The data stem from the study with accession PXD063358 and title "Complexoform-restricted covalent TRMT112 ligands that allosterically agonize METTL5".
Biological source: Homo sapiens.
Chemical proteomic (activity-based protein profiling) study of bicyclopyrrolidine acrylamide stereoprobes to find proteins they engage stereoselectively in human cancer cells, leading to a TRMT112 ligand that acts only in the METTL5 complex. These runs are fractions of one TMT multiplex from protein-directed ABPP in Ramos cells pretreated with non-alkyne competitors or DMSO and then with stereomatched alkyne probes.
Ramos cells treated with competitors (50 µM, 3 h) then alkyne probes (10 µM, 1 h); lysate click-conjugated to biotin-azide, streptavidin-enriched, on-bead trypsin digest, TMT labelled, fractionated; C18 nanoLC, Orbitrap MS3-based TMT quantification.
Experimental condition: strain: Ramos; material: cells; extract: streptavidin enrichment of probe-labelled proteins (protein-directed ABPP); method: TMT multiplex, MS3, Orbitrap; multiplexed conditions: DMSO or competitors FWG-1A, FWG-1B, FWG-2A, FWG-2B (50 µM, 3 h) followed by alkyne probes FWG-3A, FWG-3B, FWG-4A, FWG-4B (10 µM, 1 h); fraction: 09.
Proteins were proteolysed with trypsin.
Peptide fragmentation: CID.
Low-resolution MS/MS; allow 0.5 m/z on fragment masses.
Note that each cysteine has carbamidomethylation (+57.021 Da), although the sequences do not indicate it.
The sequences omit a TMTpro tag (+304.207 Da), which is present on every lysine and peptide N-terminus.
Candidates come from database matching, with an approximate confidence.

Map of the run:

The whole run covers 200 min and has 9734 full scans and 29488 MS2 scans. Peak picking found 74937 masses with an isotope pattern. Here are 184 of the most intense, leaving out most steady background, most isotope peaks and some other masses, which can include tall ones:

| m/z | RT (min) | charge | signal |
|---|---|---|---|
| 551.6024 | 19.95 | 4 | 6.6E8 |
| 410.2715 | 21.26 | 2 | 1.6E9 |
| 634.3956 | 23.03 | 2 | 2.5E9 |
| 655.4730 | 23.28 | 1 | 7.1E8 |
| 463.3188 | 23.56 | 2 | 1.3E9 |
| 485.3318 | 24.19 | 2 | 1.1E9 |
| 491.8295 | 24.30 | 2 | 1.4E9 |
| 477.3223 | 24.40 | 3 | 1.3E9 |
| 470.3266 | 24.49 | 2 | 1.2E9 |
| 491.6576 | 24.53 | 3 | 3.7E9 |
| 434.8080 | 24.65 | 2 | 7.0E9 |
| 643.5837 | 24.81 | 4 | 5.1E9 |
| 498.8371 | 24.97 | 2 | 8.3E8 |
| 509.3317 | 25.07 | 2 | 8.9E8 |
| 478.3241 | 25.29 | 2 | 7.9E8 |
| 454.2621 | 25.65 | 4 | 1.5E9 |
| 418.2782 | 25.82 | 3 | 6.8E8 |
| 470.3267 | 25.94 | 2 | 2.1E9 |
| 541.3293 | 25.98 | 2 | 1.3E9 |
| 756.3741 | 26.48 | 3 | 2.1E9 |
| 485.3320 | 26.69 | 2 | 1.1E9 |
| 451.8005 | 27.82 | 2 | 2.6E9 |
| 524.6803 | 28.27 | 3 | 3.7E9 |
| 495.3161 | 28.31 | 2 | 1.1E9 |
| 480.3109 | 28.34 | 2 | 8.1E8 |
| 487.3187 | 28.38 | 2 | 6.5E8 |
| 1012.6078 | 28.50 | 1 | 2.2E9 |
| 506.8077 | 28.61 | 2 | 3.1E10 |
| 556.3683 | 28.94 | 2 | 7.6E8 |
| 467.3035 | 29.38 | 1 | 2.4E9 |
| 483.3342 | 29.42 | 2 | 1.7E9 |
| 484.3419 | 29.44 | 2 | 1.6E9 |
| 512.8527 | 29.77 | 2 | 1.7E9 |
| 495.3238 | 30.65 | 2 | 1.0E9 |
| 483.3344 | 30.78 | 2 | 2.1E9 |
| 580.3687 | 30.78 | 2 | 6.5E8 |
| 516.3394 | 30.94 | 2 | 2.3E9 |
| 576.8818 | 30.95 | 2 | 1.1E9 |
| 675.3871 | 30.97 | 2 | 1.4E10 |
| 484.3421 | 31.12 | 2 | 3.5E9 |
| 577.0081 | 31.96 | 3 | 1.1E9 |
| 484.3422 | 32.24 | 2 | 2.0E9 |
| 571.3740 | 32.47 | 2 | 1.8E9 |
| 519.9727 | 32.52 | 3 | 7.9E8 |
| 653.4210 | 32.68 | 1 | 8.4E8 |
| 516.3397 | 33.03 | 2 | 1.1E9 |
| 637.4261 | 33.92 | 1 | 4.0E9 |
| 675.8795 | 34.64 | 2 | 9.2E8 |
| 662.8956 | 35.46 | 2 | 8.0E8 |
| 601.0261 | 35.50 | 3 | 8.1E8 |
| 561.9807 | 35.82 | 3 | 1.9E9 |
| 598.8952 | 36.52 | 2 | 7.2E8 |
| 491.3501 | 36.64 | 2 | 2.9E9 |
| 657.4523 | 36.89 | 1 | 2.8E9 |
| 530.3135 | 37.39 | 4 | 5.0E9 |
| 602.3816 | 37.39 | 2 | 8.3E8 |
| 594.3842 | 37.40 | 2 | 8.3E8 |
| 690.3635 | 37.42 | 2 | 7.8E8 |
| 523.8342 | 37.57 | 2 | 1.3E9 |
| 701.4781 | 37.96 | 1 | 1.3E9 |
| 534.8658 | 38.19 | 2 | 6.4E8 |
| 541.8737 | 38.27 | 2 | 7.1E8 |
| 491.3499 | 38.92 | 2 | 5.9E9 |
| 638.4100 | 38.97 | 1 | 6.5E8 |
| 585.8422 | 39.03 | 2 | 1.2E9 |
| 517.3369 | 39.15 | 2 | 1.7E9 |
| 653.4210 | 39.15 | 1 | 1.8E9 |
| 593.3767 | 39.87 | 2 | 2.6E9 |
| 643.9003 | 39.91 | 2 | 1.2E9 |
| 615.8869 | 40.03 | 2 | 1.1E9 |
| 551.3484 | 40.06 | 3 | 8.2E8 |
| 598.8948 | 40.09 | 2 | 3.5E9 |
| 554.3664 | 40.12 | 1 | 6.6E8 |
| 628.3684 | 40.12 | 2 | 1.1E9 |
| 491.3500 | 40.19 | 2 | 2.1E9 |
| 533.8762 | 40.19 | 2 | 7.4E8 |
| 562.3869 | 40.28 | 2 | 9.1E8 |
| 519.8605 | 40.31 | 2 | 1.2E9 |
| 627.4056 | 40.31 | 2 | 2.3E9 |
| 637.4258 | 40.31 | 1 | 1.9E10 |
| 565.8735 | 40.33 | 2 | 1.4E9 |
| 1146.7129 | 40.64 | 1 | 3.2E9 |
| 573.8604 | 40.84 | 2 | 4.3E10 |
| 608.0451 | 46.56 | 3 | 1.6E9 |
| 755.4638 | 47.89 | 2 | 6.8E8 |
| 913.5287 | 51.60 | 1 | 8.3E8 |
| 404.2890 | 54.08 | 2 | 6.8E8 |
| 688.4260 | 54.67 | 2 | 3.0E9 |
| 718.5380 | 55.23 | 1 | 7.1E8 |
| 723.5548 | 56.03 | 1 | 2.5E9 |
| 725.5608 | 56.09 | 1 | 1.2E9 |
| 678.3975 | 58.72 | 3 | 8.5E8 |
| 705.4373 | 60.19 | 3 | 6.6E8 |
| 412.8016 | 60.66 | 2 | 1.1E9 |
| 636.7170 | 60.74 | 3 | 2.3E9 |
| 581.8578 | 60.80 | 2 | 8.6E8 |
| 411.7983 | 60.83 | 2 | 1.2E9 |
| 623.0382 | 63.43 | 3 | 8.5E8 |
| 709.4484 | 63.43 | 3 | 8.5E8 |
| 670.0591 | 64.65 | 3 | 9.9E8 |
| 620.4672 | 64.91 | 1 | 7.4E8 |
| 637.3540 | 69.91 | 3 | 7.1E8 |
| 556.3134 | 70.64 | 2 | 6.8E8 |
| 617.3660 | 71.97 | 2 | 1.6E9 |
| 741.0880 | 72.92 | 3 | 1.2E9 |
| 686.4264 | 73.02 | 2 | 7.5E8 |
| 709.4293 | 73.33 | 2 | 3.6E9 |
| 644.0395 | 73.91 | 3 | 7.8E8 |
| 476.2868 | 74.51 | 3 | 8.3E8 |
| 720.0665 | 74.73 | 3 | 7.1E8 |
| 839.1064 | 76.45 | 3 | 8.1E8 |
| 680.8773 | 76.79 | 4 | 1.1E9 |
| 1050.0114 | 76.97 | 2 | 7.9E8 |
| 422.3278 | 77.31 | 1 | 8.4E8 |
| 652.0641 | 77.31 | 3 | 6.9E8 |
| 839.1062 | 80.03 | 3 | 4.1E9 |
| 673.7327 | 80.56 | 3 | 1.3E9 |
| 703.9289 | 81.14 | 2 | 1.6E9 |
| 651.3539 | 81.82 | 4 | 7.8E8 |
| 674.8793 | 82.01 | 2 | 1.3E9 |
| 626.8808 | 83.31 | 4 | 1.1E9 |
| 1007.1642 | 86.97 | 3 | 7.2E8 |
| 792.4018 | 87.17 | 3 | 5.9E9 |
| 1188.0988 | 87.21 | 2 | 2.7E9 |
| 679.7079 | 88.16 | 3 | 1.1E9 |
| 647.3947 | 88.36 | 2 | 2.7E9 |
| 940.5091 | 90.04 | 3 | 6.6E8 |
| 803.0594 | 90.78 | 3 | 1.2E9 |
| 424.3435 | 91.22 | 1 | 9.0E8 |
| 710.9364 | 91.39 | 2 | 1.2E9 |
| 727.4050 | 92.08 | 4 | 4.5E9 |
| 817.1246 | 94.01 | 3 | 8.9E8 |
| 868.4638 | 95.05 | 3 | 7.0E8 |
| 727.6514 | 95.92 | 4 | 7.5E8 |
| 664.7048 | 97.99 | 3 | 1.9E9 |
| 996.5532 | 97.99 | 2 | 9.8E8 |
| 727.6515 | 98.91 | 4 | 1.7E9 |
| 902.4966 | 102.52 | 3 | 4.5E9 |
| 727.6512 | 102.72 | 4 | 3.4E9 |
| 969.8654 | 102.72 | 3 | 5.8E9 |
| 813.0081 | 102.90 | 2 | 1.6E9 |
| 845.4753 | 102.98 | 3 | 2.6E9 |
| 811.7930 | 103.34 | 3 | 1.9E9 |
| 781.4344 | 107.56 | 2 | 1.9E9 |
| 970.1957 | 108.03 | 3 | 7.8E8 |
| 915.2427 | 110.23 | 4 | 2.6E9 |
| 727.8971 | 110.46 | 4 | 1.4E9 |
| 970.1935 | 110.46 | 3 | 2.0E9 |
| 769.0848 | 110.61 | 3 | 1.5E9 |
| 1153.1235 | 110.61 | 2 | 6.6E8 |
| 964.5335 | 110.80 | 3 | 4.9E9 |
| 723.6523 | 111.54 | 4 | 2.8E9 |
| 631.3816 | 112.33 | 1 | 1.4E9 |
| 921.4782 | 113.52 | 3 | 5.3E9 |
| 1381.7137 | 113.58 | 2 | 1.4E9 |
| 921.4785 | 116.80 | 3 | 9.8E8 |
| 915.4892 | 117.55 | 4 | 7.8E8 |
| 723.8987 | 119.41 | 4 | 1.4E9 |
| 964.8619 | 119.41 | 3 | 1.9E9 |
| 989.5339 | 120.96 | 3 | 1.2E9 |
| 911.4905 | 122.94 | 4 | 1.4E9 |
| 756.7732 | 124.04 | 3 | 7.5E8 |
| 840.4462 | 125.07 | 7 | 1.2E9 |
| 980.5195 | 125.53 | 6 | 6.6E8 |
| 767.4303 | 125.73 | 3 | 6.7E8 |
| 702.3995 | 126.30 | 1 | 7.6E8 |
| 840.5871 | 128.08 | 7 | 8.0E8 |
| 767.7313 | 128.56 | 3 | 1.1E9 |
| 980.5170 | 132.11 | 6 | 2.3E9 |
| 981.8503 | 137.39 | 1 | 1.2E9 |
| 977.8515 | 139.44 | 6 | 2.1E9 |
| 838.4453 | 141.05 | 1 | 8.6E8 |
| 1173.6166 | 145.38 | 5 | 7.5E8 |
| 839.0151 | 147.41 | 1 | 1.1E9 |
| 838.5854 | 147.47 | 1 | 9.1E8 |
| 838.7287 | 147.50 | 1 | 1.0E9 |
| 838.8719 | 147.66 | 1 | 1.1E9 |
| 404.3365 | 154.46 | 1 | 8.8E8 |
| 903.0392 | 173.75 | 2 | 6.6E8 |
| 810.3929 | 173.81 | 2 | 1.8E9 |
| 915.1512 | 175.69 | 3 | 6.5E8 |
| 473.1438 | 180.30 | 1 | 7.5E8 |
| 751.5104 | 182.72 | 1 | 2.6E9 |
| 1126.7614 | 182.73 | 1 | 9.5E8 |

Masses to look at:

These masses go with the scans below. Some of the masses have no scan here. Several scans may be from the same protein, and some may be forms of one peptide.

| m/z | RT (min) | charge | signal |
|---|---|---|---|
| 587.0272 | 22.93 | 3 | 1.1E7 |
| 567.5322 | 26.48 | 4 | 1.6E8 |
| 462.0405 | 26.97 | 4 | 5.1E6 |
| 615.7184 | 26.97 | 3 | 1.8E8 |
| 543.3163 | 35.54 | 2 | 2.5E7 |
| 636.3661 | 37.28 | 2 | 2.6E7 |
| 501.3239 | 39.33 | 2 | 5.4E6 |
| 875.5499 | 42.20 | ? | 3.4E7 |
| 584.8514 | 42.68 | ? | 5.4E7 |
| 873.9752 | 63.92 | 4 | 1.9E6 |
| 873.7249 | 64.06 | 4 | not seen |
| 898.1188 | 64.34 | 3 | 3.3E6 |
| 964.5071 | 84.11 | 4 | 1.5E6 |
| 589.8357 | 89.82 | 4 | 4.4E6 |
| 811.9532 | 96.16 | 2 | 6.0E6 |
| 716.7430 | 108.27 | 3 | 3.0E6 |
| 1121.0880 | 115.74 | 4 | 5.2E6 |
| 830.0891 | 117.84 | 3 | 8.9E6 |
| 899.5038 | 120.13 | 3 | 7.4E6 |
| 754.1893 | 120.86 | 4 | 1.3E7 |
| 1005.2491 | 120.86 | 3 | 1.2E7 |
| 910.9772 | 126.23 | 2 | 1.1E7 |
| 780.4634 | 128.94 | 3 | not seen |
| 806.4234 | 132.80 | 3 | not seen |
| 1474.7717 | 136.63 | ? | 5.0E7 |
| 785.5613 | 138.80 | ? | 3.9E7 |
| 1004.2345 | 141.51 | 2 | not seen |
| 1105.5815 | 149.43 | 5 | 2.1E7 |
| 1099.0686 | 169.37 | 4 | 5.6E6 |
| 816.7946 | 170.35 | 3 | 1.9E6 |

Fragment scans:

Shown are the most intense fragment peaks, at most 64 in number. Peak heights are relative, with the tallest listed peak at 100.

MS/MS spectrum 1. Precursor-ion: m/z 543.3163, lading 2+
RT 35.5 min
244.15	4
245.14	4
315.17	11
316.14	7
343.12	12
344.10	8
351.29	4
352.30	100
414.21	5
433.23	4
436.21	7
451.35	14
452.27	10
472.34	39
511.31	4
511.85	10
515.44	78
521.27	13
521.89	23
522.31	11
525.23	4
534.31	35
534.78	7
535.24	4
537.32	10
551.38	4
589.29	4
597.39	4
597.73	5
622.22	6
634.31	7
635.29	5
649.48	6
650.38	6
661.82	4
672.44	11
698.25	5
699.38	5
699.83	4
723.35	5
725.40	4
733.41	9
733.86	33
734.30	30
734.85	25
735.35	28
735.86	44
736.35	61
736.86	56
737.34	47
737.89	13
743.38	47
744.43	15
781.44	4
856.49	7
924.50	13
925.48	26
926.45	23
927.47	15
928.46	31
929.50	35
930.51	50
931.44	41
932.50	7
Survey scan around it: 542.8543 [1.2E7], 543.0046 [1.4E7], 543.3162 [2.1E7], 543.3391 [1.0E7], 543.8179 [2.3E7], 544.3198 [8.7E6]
Putative IDs:
- FVVSSSR [0.90]
Source protein: N-acetylglutamate synthase, mitochondrial (NAGS, Q8N159)
What each peak is:
  244.15 y2-H2O
  436.21 y4
  534.31 precursor-H2O^2
  551.38 b2
  634.31 y6
  650.38 b3

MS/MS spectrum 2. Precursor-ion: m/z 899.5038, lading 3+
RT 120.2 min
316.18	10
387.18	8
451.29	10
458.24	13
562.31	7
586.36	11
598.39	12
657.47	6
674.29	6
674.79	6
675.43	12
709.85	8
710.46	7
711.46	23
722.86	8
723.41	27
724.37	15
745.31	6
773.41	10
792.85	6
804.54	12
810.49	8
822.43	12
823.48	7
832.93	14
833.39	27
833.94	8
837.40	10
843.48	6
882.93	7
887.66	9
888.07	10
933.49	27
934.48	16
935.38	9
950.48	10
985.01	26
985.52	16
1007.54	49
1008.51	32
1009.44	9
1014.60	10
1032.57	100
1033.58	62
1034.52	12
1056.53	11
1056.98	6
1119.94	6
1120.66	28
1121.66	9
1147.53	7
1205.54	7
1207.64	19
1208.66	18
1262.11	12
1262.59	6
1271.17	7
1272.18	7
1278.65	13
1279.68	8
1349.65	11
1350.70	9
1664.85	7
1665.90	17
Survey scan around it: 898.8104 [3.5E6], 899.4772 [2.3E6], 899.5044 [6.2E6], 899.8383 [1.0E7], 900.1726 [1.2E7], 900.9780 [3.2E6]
Putative IDs:
- VASLEEVPFAAASIGQVHQGLLR [0.99]
Source protein: Atypical kinase COQ8B, mitochondrial (COQ8B, Q96D53)
What each peak is:
  458.24 y4
  562.31 b3
  586.36 y5
  657.47 b4-H2O
  675.43 b4 or y13^2
  709.85 b11^2
  723.41 y6
  724.37 y6+i
  745.31 b12^2
  804.54 b5
  822.43 y7
  823.48 y7+i
  833.39 y16^2
  882.93 y17^2
  933.49 b6
  934.48 b6+i
  950.48 y8
  1007.54 y9
  1008.51 y9+i
  1014.60 b7-H2O
  1032.57 b7
  1033.58 b7+i
  1056.53 b18^2
  1119.94 b19^2
  1120.66 y10
  1121.66 y10+i
  1147.53 y22^2
  1205.54 b21^2
  1207.64 y11
  1262.11 b22^2
  1278.65 y12
  1279.68 y12+i
  1349.65 y13
  1350.70 y13+i
  1664.85 y16

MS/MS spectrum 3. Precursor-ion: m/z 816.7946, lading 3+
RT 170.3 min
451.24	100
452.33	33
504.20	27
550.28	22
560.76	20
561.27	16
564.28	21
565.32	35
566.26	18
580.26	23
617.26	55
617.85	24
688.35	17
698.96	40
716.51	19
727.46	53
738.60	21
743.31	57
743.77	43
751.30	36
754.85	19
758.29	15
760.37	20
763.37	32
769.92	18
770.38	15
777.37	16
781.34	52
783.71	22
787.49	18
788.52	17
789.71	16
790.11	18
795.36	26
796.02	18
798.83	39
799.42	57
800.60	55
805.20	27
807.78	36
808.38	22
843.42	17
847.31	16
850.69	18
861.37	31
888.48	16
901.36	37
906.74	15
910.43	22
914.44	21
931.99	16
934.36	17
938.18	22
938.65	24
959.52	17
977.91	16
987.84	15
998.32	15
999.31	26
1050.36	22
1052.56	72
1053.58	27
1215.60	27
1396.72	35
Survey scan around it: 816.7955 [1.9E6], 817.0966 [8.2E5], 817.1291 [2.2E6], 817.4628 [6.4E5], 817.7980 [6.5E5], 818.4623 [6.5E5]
Putative IDs:
- EMVVFPLLYPEVFEK [0.99]
Source protein: ATPase family AAA domain-containing protein 2 (ATAD2, Q6PL18)
What each peak is:
  451.24 y1
  452.33 y1+i
  560.76 b7^2
  565.32 b2
  580.26 y2
  617.26 b8^2
  698.96 b9^2
  727.46 y3
  738.60 b10-H2O^2
  763.37 b4
  769.92 y10^2
  843.42 y11^2
  861.37 b12^2
  910.43 b5
  1052.56 y6
  1053.58 y6+i
  1215.60 y7
  1396.72 b9

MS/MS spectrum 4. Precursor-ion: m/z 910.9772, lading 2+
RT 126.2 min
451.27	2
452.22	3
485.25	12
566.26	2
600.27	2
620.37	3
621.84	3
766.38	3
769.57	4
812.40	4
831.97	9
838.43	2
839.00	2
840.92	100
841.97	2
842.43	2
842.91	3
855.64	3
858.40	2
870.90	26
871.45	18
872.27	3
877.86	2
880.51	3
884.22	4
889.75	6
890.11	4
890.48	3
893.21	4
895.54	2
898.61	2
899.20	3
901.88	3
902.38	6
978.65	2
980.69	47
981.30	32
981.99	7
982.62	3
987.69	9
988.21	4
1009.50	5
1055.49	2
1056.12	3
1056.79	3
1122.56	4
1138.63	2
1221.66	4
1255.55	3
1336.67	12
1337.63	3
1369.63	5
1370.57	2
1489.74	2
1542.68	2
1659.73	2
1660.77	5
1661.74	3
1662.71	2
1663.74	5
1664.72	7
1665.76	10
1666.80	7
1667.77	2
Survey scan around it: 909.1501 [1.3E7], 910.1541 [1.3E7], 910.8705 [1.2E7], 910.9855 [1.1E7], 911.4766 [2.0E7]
Putative IDs:
- FNSLNELVDFYR [0.90]
Source protein: GRB2-related adapter protein (GRAP, Q13588)
What each peak is:
  452.22 b1
  485.25 y3
  566.26 b2
  600.27 y4
  766.38 b4
  812.40 y6
  880.51 b5
  1009.50 b6
  1055.49 y8
  1122.56 b7
  1221.66 b8
  1255.55 y10
  1336.67 b9
  1337.63 b9+i
  1369.63 y11
  1370.57 y11+i

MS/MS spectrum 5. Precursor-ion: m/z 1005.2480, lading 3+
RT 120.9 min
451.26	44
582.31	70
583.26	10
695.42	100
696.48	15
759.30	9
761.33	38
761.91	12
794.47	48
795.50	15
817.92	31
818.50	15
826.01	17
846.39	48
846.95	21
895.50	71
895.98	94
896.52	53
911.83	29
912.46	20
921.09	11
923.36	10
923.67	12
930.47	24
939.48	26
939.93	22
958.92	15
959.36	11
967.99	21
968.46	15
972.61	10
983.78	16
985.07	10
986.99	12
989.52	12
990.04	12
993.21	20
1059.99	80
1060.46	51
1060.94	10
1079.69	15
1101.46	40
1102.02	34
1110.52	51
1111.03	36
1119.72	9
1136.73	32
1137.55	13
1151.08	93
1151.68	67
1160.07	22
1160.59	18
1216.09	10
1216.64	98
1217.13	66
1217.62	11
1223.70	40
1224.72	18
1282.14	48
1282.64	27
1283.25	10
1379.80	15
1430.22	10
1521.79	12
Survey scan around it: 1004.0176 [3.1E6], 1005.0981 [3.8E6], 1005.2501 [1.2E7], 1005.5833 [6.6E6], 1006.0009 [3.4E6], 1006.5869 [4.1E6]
Putative IDs:
- KGEPVSAEDLGVSGALTVLMK [0.99]
Source protein: C-1-tetrahydrofolate synthase, cytoplasmic (MTHFD1, P11586)
What each peak is:
  451.26 y1
  582.31 y2
  583.26 y2+i
  695.42 y3
  696.48 y3+i
  761.33 b9^2
  794.47 y4 or b2
  817.92 b10^2
  846.39 b11^2
  895.50 y5
  895.98 b12^2
  923.67 b3
  930.47 b13-H2O^2
  967.99 b14^2
  1059.99 b16^2
  1079.69 y7
  1110.52 y19^2 or b17^2
  1119.72 b5
  1136.73 y8
  1137.55 y8+i
  1151.08 b18-H2O^2
  1160.07 b18^2
  1216.64 b19^2
  1223.70 y9
  1224.72 y9+i
  1282.14 b20^2
  1379.80 y11
  1521.79 b9

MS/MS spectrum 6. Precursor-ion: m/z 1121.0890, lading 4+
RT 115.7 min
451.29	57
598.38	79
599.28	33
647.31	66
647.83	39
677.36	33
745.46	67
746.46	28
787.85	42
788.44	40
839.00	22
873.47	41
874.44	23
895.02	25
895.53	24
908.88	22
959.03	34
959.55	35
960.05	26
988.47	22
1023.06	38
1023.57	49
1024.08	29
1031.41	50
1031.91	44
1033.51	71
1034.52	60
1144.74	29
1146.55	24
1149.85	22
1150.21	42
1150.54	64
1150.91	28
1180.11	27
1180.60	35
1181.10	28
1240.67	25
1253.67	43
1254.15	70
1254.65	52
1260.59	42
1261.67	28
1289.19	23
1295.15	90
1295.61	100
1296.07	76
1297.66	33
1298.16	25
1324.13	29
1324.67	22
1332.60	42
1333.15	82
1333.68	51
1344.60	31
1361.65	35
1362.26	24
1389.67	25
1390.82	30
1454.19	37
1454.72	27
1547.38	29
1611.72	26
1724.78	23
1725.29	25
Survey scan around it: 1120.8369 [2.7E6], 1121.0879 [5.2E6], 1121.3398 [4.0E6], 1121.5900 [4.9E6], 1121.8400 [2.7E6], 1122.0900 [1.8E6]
Putative IDs:
- VASDSPKPALTLQQGQEFSAGGQNAENLCQFFK isolated at M+1 [0.85]
- VASDSPKPALTLQQGQEFSAGGQNAEN[Deamidated]LCQFFK [0.05]
Either deamidation, or the instrument picked a heavier isotope.
Source protein: Cell division cycle-associated protein 2 (CDCA2, Q69YH5)
What each peak is (top candidate):
  451.29 y1
  598.38 y2
  599.28 y2+i
  647.31 b7^2
  677.36 b4
  745.46 y3
  746.46 y3+i
  787.85 y10^2 or b10^2
  873.47 y4
  874.44 y4+i
  895.02 b12^2
  908.88 y13^2
  959.55 b13^2
  988.47 y15^2
  1023.57 b14^2
  1033.51 y5
  1146.55 y6
  1180.60 b17^2
  1181.10 y18-H2O^2
  1254.15 b18^2
  1260.59 y7
  1261.67 y7+i
  1297.66 b19^2
  1333.15 b20^2
  1361.65 b21^2
  1389.67 y8
  1390.82 b8
  1454.19 y23^2 or b23^2
  1724.78 b28^2

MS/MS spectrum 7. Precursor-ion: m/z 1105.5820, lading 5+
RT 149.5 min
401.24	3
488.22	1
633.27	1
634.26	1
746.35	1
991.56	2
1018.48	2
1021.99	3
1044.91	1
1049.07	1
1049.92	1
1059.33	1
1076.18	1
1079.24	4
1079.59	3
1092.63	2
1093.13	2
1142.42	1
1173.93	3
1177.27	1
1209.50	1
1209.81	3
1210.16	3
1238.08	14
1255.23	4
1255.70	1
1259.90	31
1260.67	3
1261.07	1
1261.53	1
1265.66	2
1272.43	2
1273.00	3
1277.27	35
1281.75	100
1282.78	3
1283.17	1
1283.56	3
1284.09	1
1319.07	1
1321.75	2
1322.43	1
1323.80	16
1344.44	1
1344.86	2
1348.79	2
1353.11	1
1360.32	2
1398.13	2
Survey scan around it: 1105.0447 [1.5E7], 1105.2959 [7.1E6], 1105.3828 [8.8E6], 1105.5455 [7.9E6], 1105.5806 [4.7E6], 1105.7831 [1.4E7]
Putative IDs: unknown

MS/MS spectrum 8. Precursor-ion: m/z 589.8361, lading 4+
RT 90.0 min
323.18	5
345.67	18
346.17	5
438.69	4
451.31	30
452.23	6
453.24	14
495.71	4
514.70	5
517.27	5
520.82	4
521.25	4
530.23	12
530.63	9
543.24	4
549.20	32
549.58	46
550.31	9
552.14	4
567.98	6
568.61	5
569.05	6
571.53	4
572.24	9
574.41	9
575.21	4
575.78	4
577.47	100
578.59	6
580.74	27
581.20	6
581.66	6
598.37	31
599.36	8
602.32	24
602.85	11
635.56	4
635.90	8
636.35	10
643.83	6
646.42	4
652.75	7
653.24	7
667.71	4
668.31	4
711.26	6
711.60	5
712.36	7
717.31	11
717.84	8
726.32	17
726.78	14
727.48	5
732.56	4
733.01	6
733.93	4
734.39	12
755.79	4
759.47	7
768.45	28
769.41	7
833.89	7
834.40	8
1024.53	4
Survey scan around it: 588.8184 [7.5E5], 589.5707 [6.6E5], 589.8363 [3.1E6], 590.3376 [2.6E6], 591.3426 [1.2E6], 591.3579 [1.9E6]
Putative IDs:
- RNDSVIVDTFHGLFK [0.99]
Source protein: Ubiquitin carboxyl-terminal hydrolase 11 (USP11, P51784) (or a close relative)
What each peak is:
  345.67 b3^2
  451.31 y1
  452.23 y1+i
  453.24 y5^2
  530.63 b11^3
  549.58 b12^3
  577.47 y7^2
  598.37 y2
  599.36 y2+i
  602.32 b8^2
  636.35 b14^3
  711.60 y3
  717.31 b10-H2O^2
  726.32 b10^2
  759.47 b4-H2O
  768.45 y4
  769.41 y4+i

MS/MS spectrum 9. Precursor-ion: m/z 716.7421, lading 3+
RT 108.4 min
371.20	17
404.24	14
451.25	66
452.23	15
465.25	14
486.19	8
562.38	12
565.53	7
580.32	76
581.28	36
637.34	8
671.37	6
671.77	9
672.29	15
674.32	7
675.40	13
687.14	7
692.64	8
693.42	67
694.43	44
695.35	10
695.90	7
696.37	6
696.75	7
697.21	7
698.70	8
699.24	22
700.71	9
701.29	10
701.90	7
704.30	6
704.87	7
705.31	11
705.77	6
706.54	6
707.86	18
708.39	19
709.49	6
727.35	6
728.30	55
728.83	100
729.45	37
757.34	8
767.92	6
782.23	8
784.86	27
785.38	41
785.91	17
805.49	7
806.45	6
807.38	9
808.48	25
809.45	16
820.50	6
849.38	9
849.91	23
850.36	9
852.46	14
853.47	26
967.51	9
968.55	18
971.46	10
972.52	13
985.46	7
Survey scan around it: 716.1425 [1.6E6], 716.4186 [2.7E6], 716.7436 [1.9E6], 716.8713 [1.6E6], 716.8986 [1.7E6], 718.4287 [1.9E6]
Putative IDs:
- VFGSLYQDQILEK [0.99]
Source protein: Tubulin epsilon chain (TUBE1, Q9UJT0)
What each peak is:
  404.24 b1
  451.25 y1
  452.23 y1+i
  580.32 y2
  581.28 y2+i
  672.29 b9^2
  675.40 y3-H2O
  693.42 y3
  727.35 y9^2
  728.83 b10^2
  785.38 b11^2
  808.48 b5
  809.45 b5+i
  849.91 b12^2
  971.46 b6

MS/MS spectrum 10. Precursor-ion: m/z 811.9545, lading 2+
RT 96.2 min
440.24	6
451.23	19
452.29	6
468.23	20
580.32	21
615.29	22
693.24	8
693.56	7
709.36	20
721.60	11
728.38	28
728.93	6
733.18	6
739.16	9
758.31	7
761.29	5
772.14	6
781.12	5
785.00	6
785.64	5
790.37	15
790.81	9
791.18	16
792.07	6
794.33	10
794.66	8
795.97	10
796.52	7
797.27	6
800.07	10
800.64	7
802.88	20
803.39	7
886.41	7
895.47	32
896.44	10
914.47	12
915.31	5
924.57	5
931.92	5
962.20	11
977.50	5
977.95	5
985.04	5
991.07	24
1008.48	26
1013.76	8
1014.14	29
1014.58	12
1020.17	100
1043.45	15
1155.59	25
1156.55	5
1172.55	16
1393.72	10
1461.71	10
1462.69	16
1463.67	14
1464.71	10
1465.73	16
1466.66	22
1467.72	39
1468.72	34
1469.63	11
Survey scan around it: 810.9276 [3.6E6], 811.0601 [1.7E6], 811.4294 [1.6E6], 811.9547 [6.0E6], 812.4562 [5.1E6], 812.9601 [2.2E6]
Putative IDs:
- YFLWEEK [0.99]
Source protein: GRB2-related adapter protein (GRAP, Q13588)
What each peak is:
  440.24 a1
  451.23 y1
  452.29 y1+i
  468.23 b1
  580.32 y2
  615.29 b2
  709.36 y3
  728.38 b3
  802.88 precursor-H2O^2
  886.41 a4
  895.47 y4
  914.47 b4
  915.31 b4+i
  1008.48 y5
  1043.45 b5
  1155.59 y6
  1156.55 y6+i
  1172.55 b6

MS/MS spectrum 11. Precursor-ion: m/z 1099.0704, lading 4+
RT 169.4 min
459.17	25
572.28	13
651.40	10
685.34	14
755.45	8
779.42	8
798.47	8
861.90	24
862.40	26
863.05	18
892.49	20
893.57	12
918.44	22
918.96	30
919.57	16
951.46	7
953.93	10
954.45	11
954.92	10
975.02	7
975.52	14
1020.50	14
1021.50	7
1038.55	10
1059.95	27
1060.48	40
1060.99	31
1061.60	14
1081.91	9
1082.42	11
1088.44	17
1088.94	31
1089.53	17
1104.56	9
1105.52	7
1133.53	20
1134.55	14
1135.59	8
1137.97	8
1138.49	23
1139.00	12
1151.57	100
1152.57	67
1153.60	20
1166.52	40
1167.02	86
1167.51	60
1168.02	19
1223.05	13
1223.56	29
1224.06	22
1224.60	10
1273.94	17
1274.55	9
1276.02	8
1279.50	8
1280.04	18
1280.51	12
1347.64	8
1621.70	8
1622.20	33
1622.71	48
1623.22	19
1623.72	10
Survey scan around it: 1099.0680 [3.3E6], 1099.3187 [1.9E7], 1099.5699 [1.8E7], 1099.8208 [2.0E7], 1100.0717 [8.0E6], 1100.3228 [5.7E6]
Putative IDs:
- QAFQGDSIPVFDLLILGVGPDGHTCSLFPDHPLLQER [0.90]
Source protein: 6-phosphogluconolactonase (PGLS, O95336)
What each peak is:
  651.40 b3
  755.45 y6
  779.42 b4
  892.49 y7
  893.57 y7+i
  951.46 b6
  953.93 y16^2
  975.02 b15^2
  1020.50 b7-H2O
  1038.55 b7
  1060.48 y18^2
  1081.91 y29^3
  1088.94 y19^2
  1104.56 y9
  1105.52 y9+i
  1133.53 b8-H2O
  1134.55 b8-H2O+i
  1137.97 y20^2 or b19^2
  1151.57 b8
  1152.57 b8+i
  1167.02 y21^2
  1223.56 y22^2
  1280.04 y23^2
  1622.20 y29^2

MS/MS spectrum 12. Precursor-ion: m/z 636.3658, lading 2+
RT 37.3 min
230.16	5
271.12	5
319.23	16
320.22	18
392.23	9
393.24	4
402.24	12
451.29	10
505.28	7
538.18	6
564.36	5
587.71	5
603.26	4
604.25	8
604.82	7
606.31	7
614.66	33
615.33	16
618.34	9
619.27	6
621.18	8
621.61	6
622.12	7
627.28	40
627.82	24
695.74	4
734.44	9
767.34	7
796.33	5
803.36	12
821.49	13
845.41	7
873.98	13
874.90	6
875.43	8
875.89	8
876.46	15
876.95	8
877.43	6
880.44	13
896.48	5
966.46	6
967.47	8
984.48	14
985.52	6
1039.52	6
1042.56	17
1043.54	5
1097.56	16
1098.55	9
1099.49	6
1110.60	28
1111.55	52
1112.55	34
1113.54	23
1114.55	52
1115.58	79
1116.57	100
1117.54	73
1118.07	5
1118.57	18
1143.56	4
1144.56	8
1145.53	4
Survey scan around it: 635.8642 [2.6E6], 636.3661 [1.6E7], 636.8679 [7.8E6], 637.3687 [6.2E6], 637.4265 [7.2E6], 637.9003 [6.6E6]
Putative IDs:
- SLTQSYLR [0.99]
Source protein: Nuclear pore complex protein Nup98-Nup96 (NUP98, P52948)
What each peak is:
  271.12 y2-NH3
  392.23 b1
  451.29 y3
  505.28 b2
  538.18 y4
  606.31 b3
  627.28 precursor-H2O^2
  734.44 b4
  767.34 y6
  803.36 b5-H2O
  821.49 b5
  880.44 y7
  966.46 b6-H2O
  967.47 b6-NH3
  984.48 b6
  985.52 b6+i
  1097.56 b7
  1098.55 b7+i

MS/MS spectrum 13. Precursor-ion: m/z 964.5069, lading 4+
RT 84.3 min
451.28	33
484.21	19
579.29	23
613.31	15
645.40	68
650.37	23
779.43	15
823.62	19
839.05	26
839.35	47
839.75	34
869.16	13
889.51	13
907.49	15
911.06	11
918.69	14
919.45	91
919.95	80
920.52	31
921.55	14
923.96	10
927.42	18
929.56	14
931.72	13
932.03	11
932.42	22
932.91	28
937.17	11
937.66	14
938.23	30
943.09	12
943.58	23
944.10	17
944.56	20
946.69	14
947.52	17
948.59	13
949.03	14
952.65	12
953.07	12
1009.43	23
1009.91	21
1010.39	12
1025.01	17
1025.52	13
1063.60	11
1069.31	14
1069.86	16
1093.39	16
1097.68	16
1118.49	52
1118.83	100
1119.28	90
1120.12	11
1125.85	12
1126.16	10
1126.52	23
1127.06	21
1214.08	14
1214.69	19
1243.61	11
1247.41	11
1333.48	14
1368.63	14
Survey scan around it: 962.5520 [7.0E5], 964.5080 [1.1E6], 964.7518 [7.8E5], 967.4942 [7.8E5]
Putative IDs:
- SQSNGVLATENKPLGFSFGCSSAQEAQK [0.90]
Source protein: Lysine-specific demethylase 3B (KDM3B, Q7LBC6)
What each peak is:
  451.28 y1
  579.29 y2 or a3
  650.37 y3
  779.43 y4
  889.51 y5-H2O
  907.49 y5
  919.45 b12^2
  932.42 y20^3
  1009.43 y16^2
  1025.01 b14^2
  1126.52 b16^2
  1243.61 b18^2

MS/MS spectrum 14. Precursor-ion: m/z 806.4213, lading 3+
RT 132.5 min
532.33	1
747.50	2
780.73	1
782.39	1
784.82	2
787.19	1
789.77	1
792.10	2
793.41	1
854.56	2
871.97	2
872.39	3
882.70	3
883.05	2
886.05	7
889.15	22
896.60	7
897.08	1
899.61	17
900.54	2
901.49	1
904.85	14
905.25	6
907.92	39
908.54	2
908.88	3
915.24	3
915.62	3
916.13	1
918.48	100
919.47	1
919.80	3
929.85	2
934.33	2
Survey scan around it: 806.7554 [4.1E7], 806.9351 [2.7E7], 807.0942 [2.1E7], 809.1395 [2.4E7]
Putative IDs: unknown

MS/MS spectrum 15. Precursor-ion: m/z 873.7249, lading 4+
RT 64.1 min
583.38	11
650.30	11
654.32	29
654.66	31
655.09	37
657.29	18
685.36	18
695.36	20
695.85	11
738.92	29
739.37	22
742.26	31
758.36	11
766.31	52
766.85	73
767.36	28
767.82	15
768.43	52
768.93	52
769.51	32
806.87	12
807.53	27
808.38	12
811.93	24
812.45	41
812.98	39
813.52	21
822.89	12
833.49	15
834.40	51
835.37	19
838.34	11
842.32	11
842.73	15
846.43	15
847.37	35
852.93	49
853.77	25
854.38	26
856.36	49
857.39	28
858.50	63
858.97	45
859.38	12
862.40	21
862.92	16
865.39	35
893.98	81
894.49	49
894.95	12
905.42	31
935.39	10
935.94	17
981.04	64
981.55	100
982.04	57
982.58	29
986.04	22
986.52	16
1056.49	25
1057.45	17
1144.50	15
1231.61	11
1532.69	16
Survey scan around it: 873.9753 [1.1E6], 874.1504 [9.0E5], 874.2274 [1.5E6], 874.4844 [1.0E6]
Putative IDs:
- SSSLEM[Oxidation]TPYNTPQLSPATTPANKK [0.80]
Source protein: GTPase-activating protein and VPS9 domain-containing protein 1 (GAPVD1, Q14C86), if the peptide is right
What each peak is:
  583.38 y5^2
  654.66 y13^3
  768.43 y9^2
  812.98 y17^3
  935.94 b14^2
  981.55 y13^2
  1056.49 b7
  1057.45 b7+i

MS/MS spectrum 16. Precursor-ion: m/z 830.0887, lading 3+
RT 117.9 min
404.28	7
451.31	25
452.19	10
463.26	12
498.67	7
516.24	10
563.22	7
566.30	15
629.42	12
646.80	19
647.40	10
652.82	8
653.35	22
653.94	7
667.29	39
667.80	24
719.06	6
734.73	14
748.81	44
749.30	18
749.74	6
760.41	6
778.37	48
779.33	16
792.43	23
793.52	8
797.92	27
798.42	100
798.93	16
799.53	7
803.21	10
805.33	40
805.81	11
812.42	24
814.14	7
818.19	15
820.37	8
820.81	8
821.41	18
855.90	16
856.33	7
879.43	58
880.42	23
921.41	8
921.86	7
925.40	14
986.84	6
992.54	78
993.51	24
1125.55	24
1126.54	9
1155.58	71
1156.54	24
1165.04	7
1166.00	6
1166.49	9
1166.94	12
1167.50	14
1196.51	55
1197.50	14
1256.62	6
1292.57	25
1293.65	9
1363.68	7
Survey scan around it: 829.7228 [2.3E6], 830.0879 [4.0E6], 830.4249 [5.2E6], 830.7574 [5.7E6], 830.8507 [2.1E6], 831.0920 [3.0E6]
Putative IDs:
- FNPDFAEAHYLSYLNNLR [0.99]
Source protein: Anaphase-promoting complex subunit 5 (ANAPC5, Q9UJX4)
What each peak is:
  516.24 y4
  563.22 b7^2
  566.30 b2
  629.42 y5
  646.80 y10^2
  667.29 b9^2
  748.81 b10^2
  760.41 b4-H2O
  778.37 b4
  779.33 b4+i
  792.43 y6
  793.52 y6+i
  805.33 b11^2
  855.90 y14^2
  879.43 y7
  880.42 y7+i
  921.41 b13-H2O^2
  925.40 b5
  986.84 b14^2
  992.54 y8
  993.51 y8+i
  1125.55 b7
  1126.54 b7+i
  1155.58 y9
  1156.54 y9+i
  1196.51 b8
  1197.50 b8+i
  1292.57 y10
  1293.65 y10+i
  1363.68 y11

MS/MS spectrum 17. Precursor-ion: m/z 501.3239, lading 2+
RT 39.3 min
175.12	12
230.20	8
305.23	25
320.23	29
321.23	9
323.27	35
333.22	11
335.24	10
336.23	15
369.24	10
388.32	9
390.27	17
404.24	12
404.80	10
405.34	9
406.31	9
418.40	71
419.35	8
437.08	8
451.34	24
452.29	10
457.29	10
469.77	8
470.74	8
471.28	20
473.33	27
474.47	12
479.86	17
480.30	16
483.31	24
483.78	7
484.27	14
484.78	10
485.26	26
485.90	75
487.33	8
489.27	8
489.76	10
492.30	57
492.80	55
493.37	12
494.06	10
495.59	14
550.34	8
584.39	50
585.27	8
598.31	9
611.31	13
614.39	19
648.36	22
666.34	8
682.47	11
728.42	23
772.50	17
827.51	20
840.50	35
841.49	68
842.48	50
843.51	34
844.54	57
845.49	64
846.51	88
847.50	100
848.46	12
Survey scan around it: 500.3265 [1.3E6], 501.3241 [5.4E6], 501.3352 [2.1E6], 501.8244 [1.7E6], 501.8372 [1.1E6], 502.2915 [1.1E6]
Putative IDs:
- LVPAAAR [0.75]
- LAGPLAR [0.10]
The fragments do not clearly separate these candidates.
Source protein: Protein FAM171B (FAM171B, Q6P995), if the peptide is right
What each peak is (top candidate):
  175.12 y1
  388.32 y4
  390.27 a1
  418.40 b1
  419.35 b1+i
  485.26 y5
  489.27 a2
  492.30 precursor-H2O^2
  584.39 y6
  585.27 y6+i
  614.39 b3
  827.51 b6

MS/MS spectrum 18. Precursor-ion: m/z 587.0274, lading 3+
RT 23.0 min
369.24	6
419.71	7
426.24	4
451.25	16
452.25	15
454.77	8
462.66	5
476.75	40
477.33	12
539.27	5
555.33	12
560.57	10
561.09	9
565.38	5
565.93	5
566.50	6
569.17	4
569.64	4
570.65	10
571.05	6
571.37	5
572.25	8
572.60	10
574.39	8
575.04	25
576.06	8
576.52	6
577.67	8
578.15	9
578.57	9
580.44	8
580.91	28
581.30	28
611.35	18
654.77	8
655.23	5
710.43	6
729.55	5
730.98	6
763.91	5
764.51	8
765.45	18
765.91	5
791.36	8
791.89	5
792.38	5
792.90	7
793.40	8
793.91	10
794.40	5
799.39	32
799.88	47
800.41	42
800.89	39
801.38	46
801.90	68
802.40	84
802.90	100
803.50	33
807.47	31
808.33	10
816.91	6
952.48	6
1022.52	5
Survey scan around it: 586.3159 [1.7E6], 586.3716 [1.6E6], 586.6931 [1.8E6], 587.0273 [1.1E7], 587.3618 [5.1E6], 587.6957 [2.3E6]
Putative IDs:
- KGGTPVCK [0.99]
Source protein: Cell division cycle-associated protein 2 (CDCA2, Q69YH5)
What each peak is:
  451.25 y1
  454.77 y5^2
  476.75 b4^2
  575.04 b6^2
  581.30 precursor-H2O^3
  611.35 y2
  710.43 y3
  807.47 y4
  808.33 y4+i
  952.48 b4
  1022.52 y7

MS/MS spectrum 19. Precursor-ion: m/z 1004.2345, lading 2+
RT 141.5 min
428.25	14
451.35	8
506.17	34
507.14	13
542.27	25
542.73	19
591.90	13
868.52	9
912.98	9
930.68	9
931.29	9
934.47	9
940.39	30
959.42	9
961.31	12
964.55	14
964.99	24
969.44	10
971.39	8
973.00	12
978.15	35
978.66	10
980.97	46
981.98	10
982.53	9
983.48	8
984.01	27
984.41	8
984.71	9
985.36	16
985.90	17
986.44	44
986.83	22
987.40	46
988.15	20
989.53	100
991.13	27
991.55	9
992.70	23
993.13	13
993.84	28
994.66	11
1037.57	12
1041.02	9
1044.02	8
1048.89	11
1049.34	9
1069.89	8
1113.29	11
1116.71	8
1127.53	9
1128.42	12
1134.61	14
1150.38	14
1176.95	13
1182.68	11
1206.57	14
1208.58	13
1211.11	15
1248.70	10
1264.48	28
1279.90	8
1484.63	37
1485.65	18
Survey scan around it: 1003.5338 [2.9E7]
Putative IDs: none found

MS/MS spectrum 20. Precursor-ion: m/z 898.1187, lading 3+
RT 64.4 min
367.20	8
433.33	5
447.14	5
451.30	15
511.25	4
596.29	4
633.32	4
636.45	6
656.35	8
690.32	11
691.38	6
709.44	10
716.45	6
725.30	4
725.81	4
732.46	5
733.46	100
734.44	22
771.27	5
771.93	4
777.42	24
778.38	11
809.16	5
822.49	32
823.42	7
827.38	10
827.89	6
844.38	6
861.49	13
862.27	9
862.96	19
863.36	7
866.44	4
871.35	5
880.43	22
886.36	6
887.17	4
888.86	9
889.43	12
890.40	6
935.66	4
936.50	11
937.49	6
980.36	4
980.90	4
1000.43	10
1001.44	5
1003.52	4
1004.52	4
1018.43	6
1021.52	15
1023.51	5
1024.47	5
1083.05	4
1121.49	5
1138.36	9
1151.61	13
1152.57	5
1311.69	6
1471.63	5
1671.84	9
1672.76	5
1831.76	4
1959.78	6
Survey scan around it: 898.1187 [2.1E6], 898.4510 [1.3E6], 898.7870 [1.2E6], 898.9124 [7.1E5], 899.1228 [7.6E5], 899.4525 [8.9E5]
Putative IDs:
- QYLINSQCCSLCQPGQK [0.99]
Source protein: Tumor necrosis factor receptor superfamily member 5 (CD40, P25942)
What each peak is:
  367.20 y4^2
  451.30 y1
  511.25 y6^2
  596.29 b2
  636.45 y3
  656.35 b8^2
  709.44 b3
  716.45 y4-NH3
  733.46 y4
  734.44 y4+i
  822.49 b4
  823.42 b4+i
  827.38 b11-H2O^2
  844.38 y5-NH3
  861.49 y5
  936.50 b5
  937.49 b5+i
  980.36 b13^2
  1003.52 y6-H2O
  1004.52 y6-NH3
  1021.52 y6
  1023.51 b6
  1151.61 b7
  1152.57 b7+i
  1311.69 b8
  1471.63 b9
  1671.84 b11
  1672.76 b11+i
  1831.76 b12
  1959.78 b13

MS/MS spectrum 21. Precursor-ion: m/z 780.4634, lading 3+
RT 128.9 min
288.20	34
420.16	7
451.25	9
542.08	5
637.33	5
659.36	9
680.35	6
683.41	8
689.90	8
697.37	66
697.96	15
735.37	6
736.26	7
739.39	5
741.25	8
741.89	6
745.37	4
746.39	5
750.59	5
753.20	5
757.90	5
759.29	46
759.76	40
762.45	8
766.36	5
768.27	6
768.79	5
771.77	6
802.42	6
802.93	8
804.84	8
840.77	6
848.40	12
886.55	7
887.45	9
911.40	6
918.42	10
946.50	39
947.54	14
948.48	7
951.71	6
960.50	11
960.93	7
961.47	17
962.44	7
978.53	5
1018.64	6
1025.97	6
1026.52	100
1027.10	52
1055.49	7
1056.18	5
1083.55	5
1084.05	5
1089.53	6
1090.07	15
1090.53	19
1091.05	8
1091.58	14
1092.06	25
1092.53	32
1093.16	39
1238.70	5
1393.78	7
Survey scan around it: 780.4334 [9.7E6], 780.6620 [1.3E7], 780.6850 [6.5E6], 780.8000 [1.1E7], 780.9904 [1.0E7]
Putative IDs:
- DVSELLKPLGLYDLR [0.99]
Source protein: Methyl-CpG-binding domain protein 4 (MBD4, O95243)
What each peak is:
  288.20 y2
  420.16 b1
  689.90 y9^2
  697.37 b7^2
  735.37 b4
  736.26 y6
  802.42 b9^2
  848.40 b5
  887.45 b11^2
  946.50 y8
  947.54 y8+i
  961.47 b6
  962.44 b6+i
  1026.52 b13^2
  1393.78 b7

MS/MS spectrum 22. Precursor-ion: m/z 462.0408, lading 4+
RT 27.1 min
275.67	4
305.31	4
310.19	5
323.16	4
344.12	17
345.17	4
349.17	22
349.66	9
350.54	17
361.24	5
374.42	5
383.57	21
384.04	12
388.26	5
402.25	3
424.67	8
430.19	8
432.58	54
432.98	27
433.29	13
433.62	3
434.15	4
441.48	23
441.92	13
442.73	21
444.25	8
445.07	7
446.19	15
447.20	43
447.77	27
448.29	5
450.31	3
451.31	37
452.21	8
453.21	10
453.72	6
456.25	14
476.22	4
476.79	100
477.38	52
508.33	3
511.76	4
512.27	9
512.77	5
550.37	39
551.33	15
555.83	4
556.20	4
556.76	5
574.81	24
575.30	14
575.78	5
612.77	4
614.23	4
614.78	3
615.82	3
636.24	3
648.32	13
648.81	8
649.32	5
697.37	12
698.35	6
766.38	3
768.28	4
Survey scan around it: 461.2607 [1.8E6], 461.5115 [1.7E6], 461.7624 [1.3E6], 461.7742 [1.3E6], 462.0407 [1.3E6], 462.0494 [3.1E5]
Putative IDs:
- SQKPVM[Oxidation]VK [0.99]
Source protein: Large ribosomal subunit protein eL28 (RPL28, P46779)
What each peak is:
  349.17 y3^2
  433.29 y1-H2O
  442.73 y6^3
  447.20 y5^2
  451.31 y1
  452.21 y1+i
  476.79 b3^2
  550.37 y2
  551.33 y2+i
  574.81 b5^2
  648.32 b6^2
  697.37 y3
  698.35 y3+i

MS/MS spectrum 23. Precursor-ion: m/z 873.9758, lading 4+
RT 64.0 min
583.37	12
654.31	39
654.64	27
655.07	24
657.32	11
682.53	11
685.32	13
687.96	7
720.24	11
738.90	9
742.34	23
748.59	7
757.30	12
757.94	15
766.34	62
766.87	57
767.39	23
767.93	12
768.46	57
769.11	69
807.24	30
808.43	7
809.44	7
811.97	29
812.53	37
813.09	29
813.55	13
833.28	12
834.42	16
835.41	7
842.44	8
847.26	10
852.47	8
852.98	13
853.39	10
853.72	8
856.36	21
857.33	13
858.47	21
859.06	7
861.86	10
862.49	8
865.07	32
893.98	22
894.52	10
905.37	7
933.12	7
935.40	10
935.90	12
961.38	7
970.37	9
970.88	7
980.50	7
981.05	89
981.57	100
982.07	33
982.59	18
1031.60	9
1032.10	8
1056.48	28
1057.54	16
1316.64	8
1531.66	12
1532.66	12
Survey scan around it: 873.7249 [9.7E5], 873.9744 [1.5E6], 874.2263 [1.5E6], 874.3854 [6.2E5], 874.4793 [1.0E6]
Putative IDs:
- SSSLEM[Oxidation]TPYNTPQLSPATTPANKK isolated at M+1 [0.90]
Source protein: GTPase-activating protein and VPS9 domain-containing protein 1 (GAPVD1, Q14C86)
What each peak is:
  583.37 y5^2
  654.64 y13^3
  720.24 y8^2 or y15-H2O^3
  766.34 b11^2
  768.46 y9^2
  811.97 y10^2
  935.90 b14^2
  981.57 y13^2
  1031.60 y14^2
  1056.48 b7
  1057.54 b7+i
  1316.64 b9
  1531.66 b11
  1532.66 b11+i

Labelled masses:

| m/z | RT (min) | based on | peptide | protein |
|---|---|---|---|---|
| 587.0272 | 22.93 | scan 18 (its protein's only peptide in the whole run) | KGGTPVCK | CDCA2 (rests on one peptide) |
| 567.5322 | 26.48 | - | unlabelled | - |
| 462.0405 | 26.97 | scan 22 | SQKPVM[Oxidation]VK | RPL28 |
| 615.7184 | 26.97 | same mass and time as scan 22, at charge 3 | SQKPVM[Oxidation]VK | RPL28 |
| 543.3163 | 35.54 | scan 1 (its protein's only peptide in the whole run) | FVVSSSR | NAGS (rests on one peptide) |
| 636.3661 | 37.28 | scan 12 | SLTQSYLR | NUP98 |
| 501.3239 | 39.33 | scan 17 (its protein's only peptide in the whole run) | LVPAAAR (uncertain) | FAM171B, if the peptide is right (rests on one peptide) |
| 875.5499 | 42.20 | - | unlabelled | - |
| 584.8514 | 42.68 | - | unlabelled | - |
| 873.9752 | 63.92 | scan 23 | SSSLEM[Oxidation]TPYNTPQLSPATTPANKK isolated at M+1 | GAPVD1 |
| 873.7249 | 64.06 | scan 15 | SSSLEM[Oxidation]TPYNTPQLSPATTPANKK (uncertain) | GAPVD1, if the peptide is right |
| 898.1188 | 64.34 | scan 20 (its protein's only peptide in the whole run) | QYLINSQCCSLCQPGQK | CD40 (rests on one peptide) |
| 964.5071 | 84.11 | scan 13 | SQSNGVLATENKPLGFSFGCSSAQEAQK | KDM3B |
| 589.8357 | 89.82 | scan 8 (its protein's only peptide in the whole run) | RNDSVIVDTFHGLFK | USP11 (or a close relative) (rests on one peptide) |
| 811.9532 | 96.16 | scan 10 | YFLWEEK | GRAP |
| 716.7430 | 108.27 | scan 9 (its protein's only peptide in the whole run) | VFGSLYQDQILEK | TUBE1 (rests on one peptide) |
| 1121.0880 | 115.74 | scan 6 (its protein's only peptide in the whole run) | VASDSPKPALTLQQGQEFSAGGQNAENLCQFFK isolated at M+1 | CDCA2 (rests on one peptide) |
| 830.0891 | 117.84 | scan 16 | FNPDFAEAHYLSYLNNLR | ANAPC5 |
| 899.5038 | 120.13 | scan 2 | VASLEEVPFAAASIGQVHQGLLR | COQ8B |
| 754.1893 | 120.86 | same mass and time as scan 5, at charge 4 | KGEPVSAEDLGVSGALTVLMK | MTHFD1 |
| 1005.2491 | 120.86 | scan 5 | KGEPVSAEDLGVSGALTVLMK | MTHFD1 |
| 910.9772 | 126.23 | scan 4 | FNSLNELVDFYR | GRAP |
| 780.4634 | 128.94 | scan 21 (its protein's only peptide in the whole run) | DVSELLKPLGLYDLR | MBD4 (rests on one peptide) |
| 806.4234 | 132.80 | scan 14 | unlabelled | - |
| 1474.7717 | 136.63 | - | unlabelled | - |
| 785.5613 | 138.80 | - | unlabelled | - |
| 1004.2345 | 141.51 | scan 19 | unlabelled | - |
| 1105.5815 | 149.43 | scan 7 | unlabelled | - |
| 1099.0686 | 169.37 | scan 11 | QAFQGDSIPVFDLLILGVGPDGHTCSLFPDHPLLQER | PGLS |
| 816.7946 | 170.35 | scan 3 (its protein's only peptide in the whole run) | EMVVFPLLYPEVFEK | ATAD2 (rests on one peptide) |

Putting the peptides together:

- Scans 4 and 10: 2 peptides of GRB2-related adapter protein (GRAP, Q13588). These scans cover residues 118-136 of its 217 residues.
- Scans 6 and 18: 2 peptides of Cell division cycle-associated protein 2 (CDCA2, Q69YH5). These scans cover residues 416-423 and 722-754 of its 1023 residues.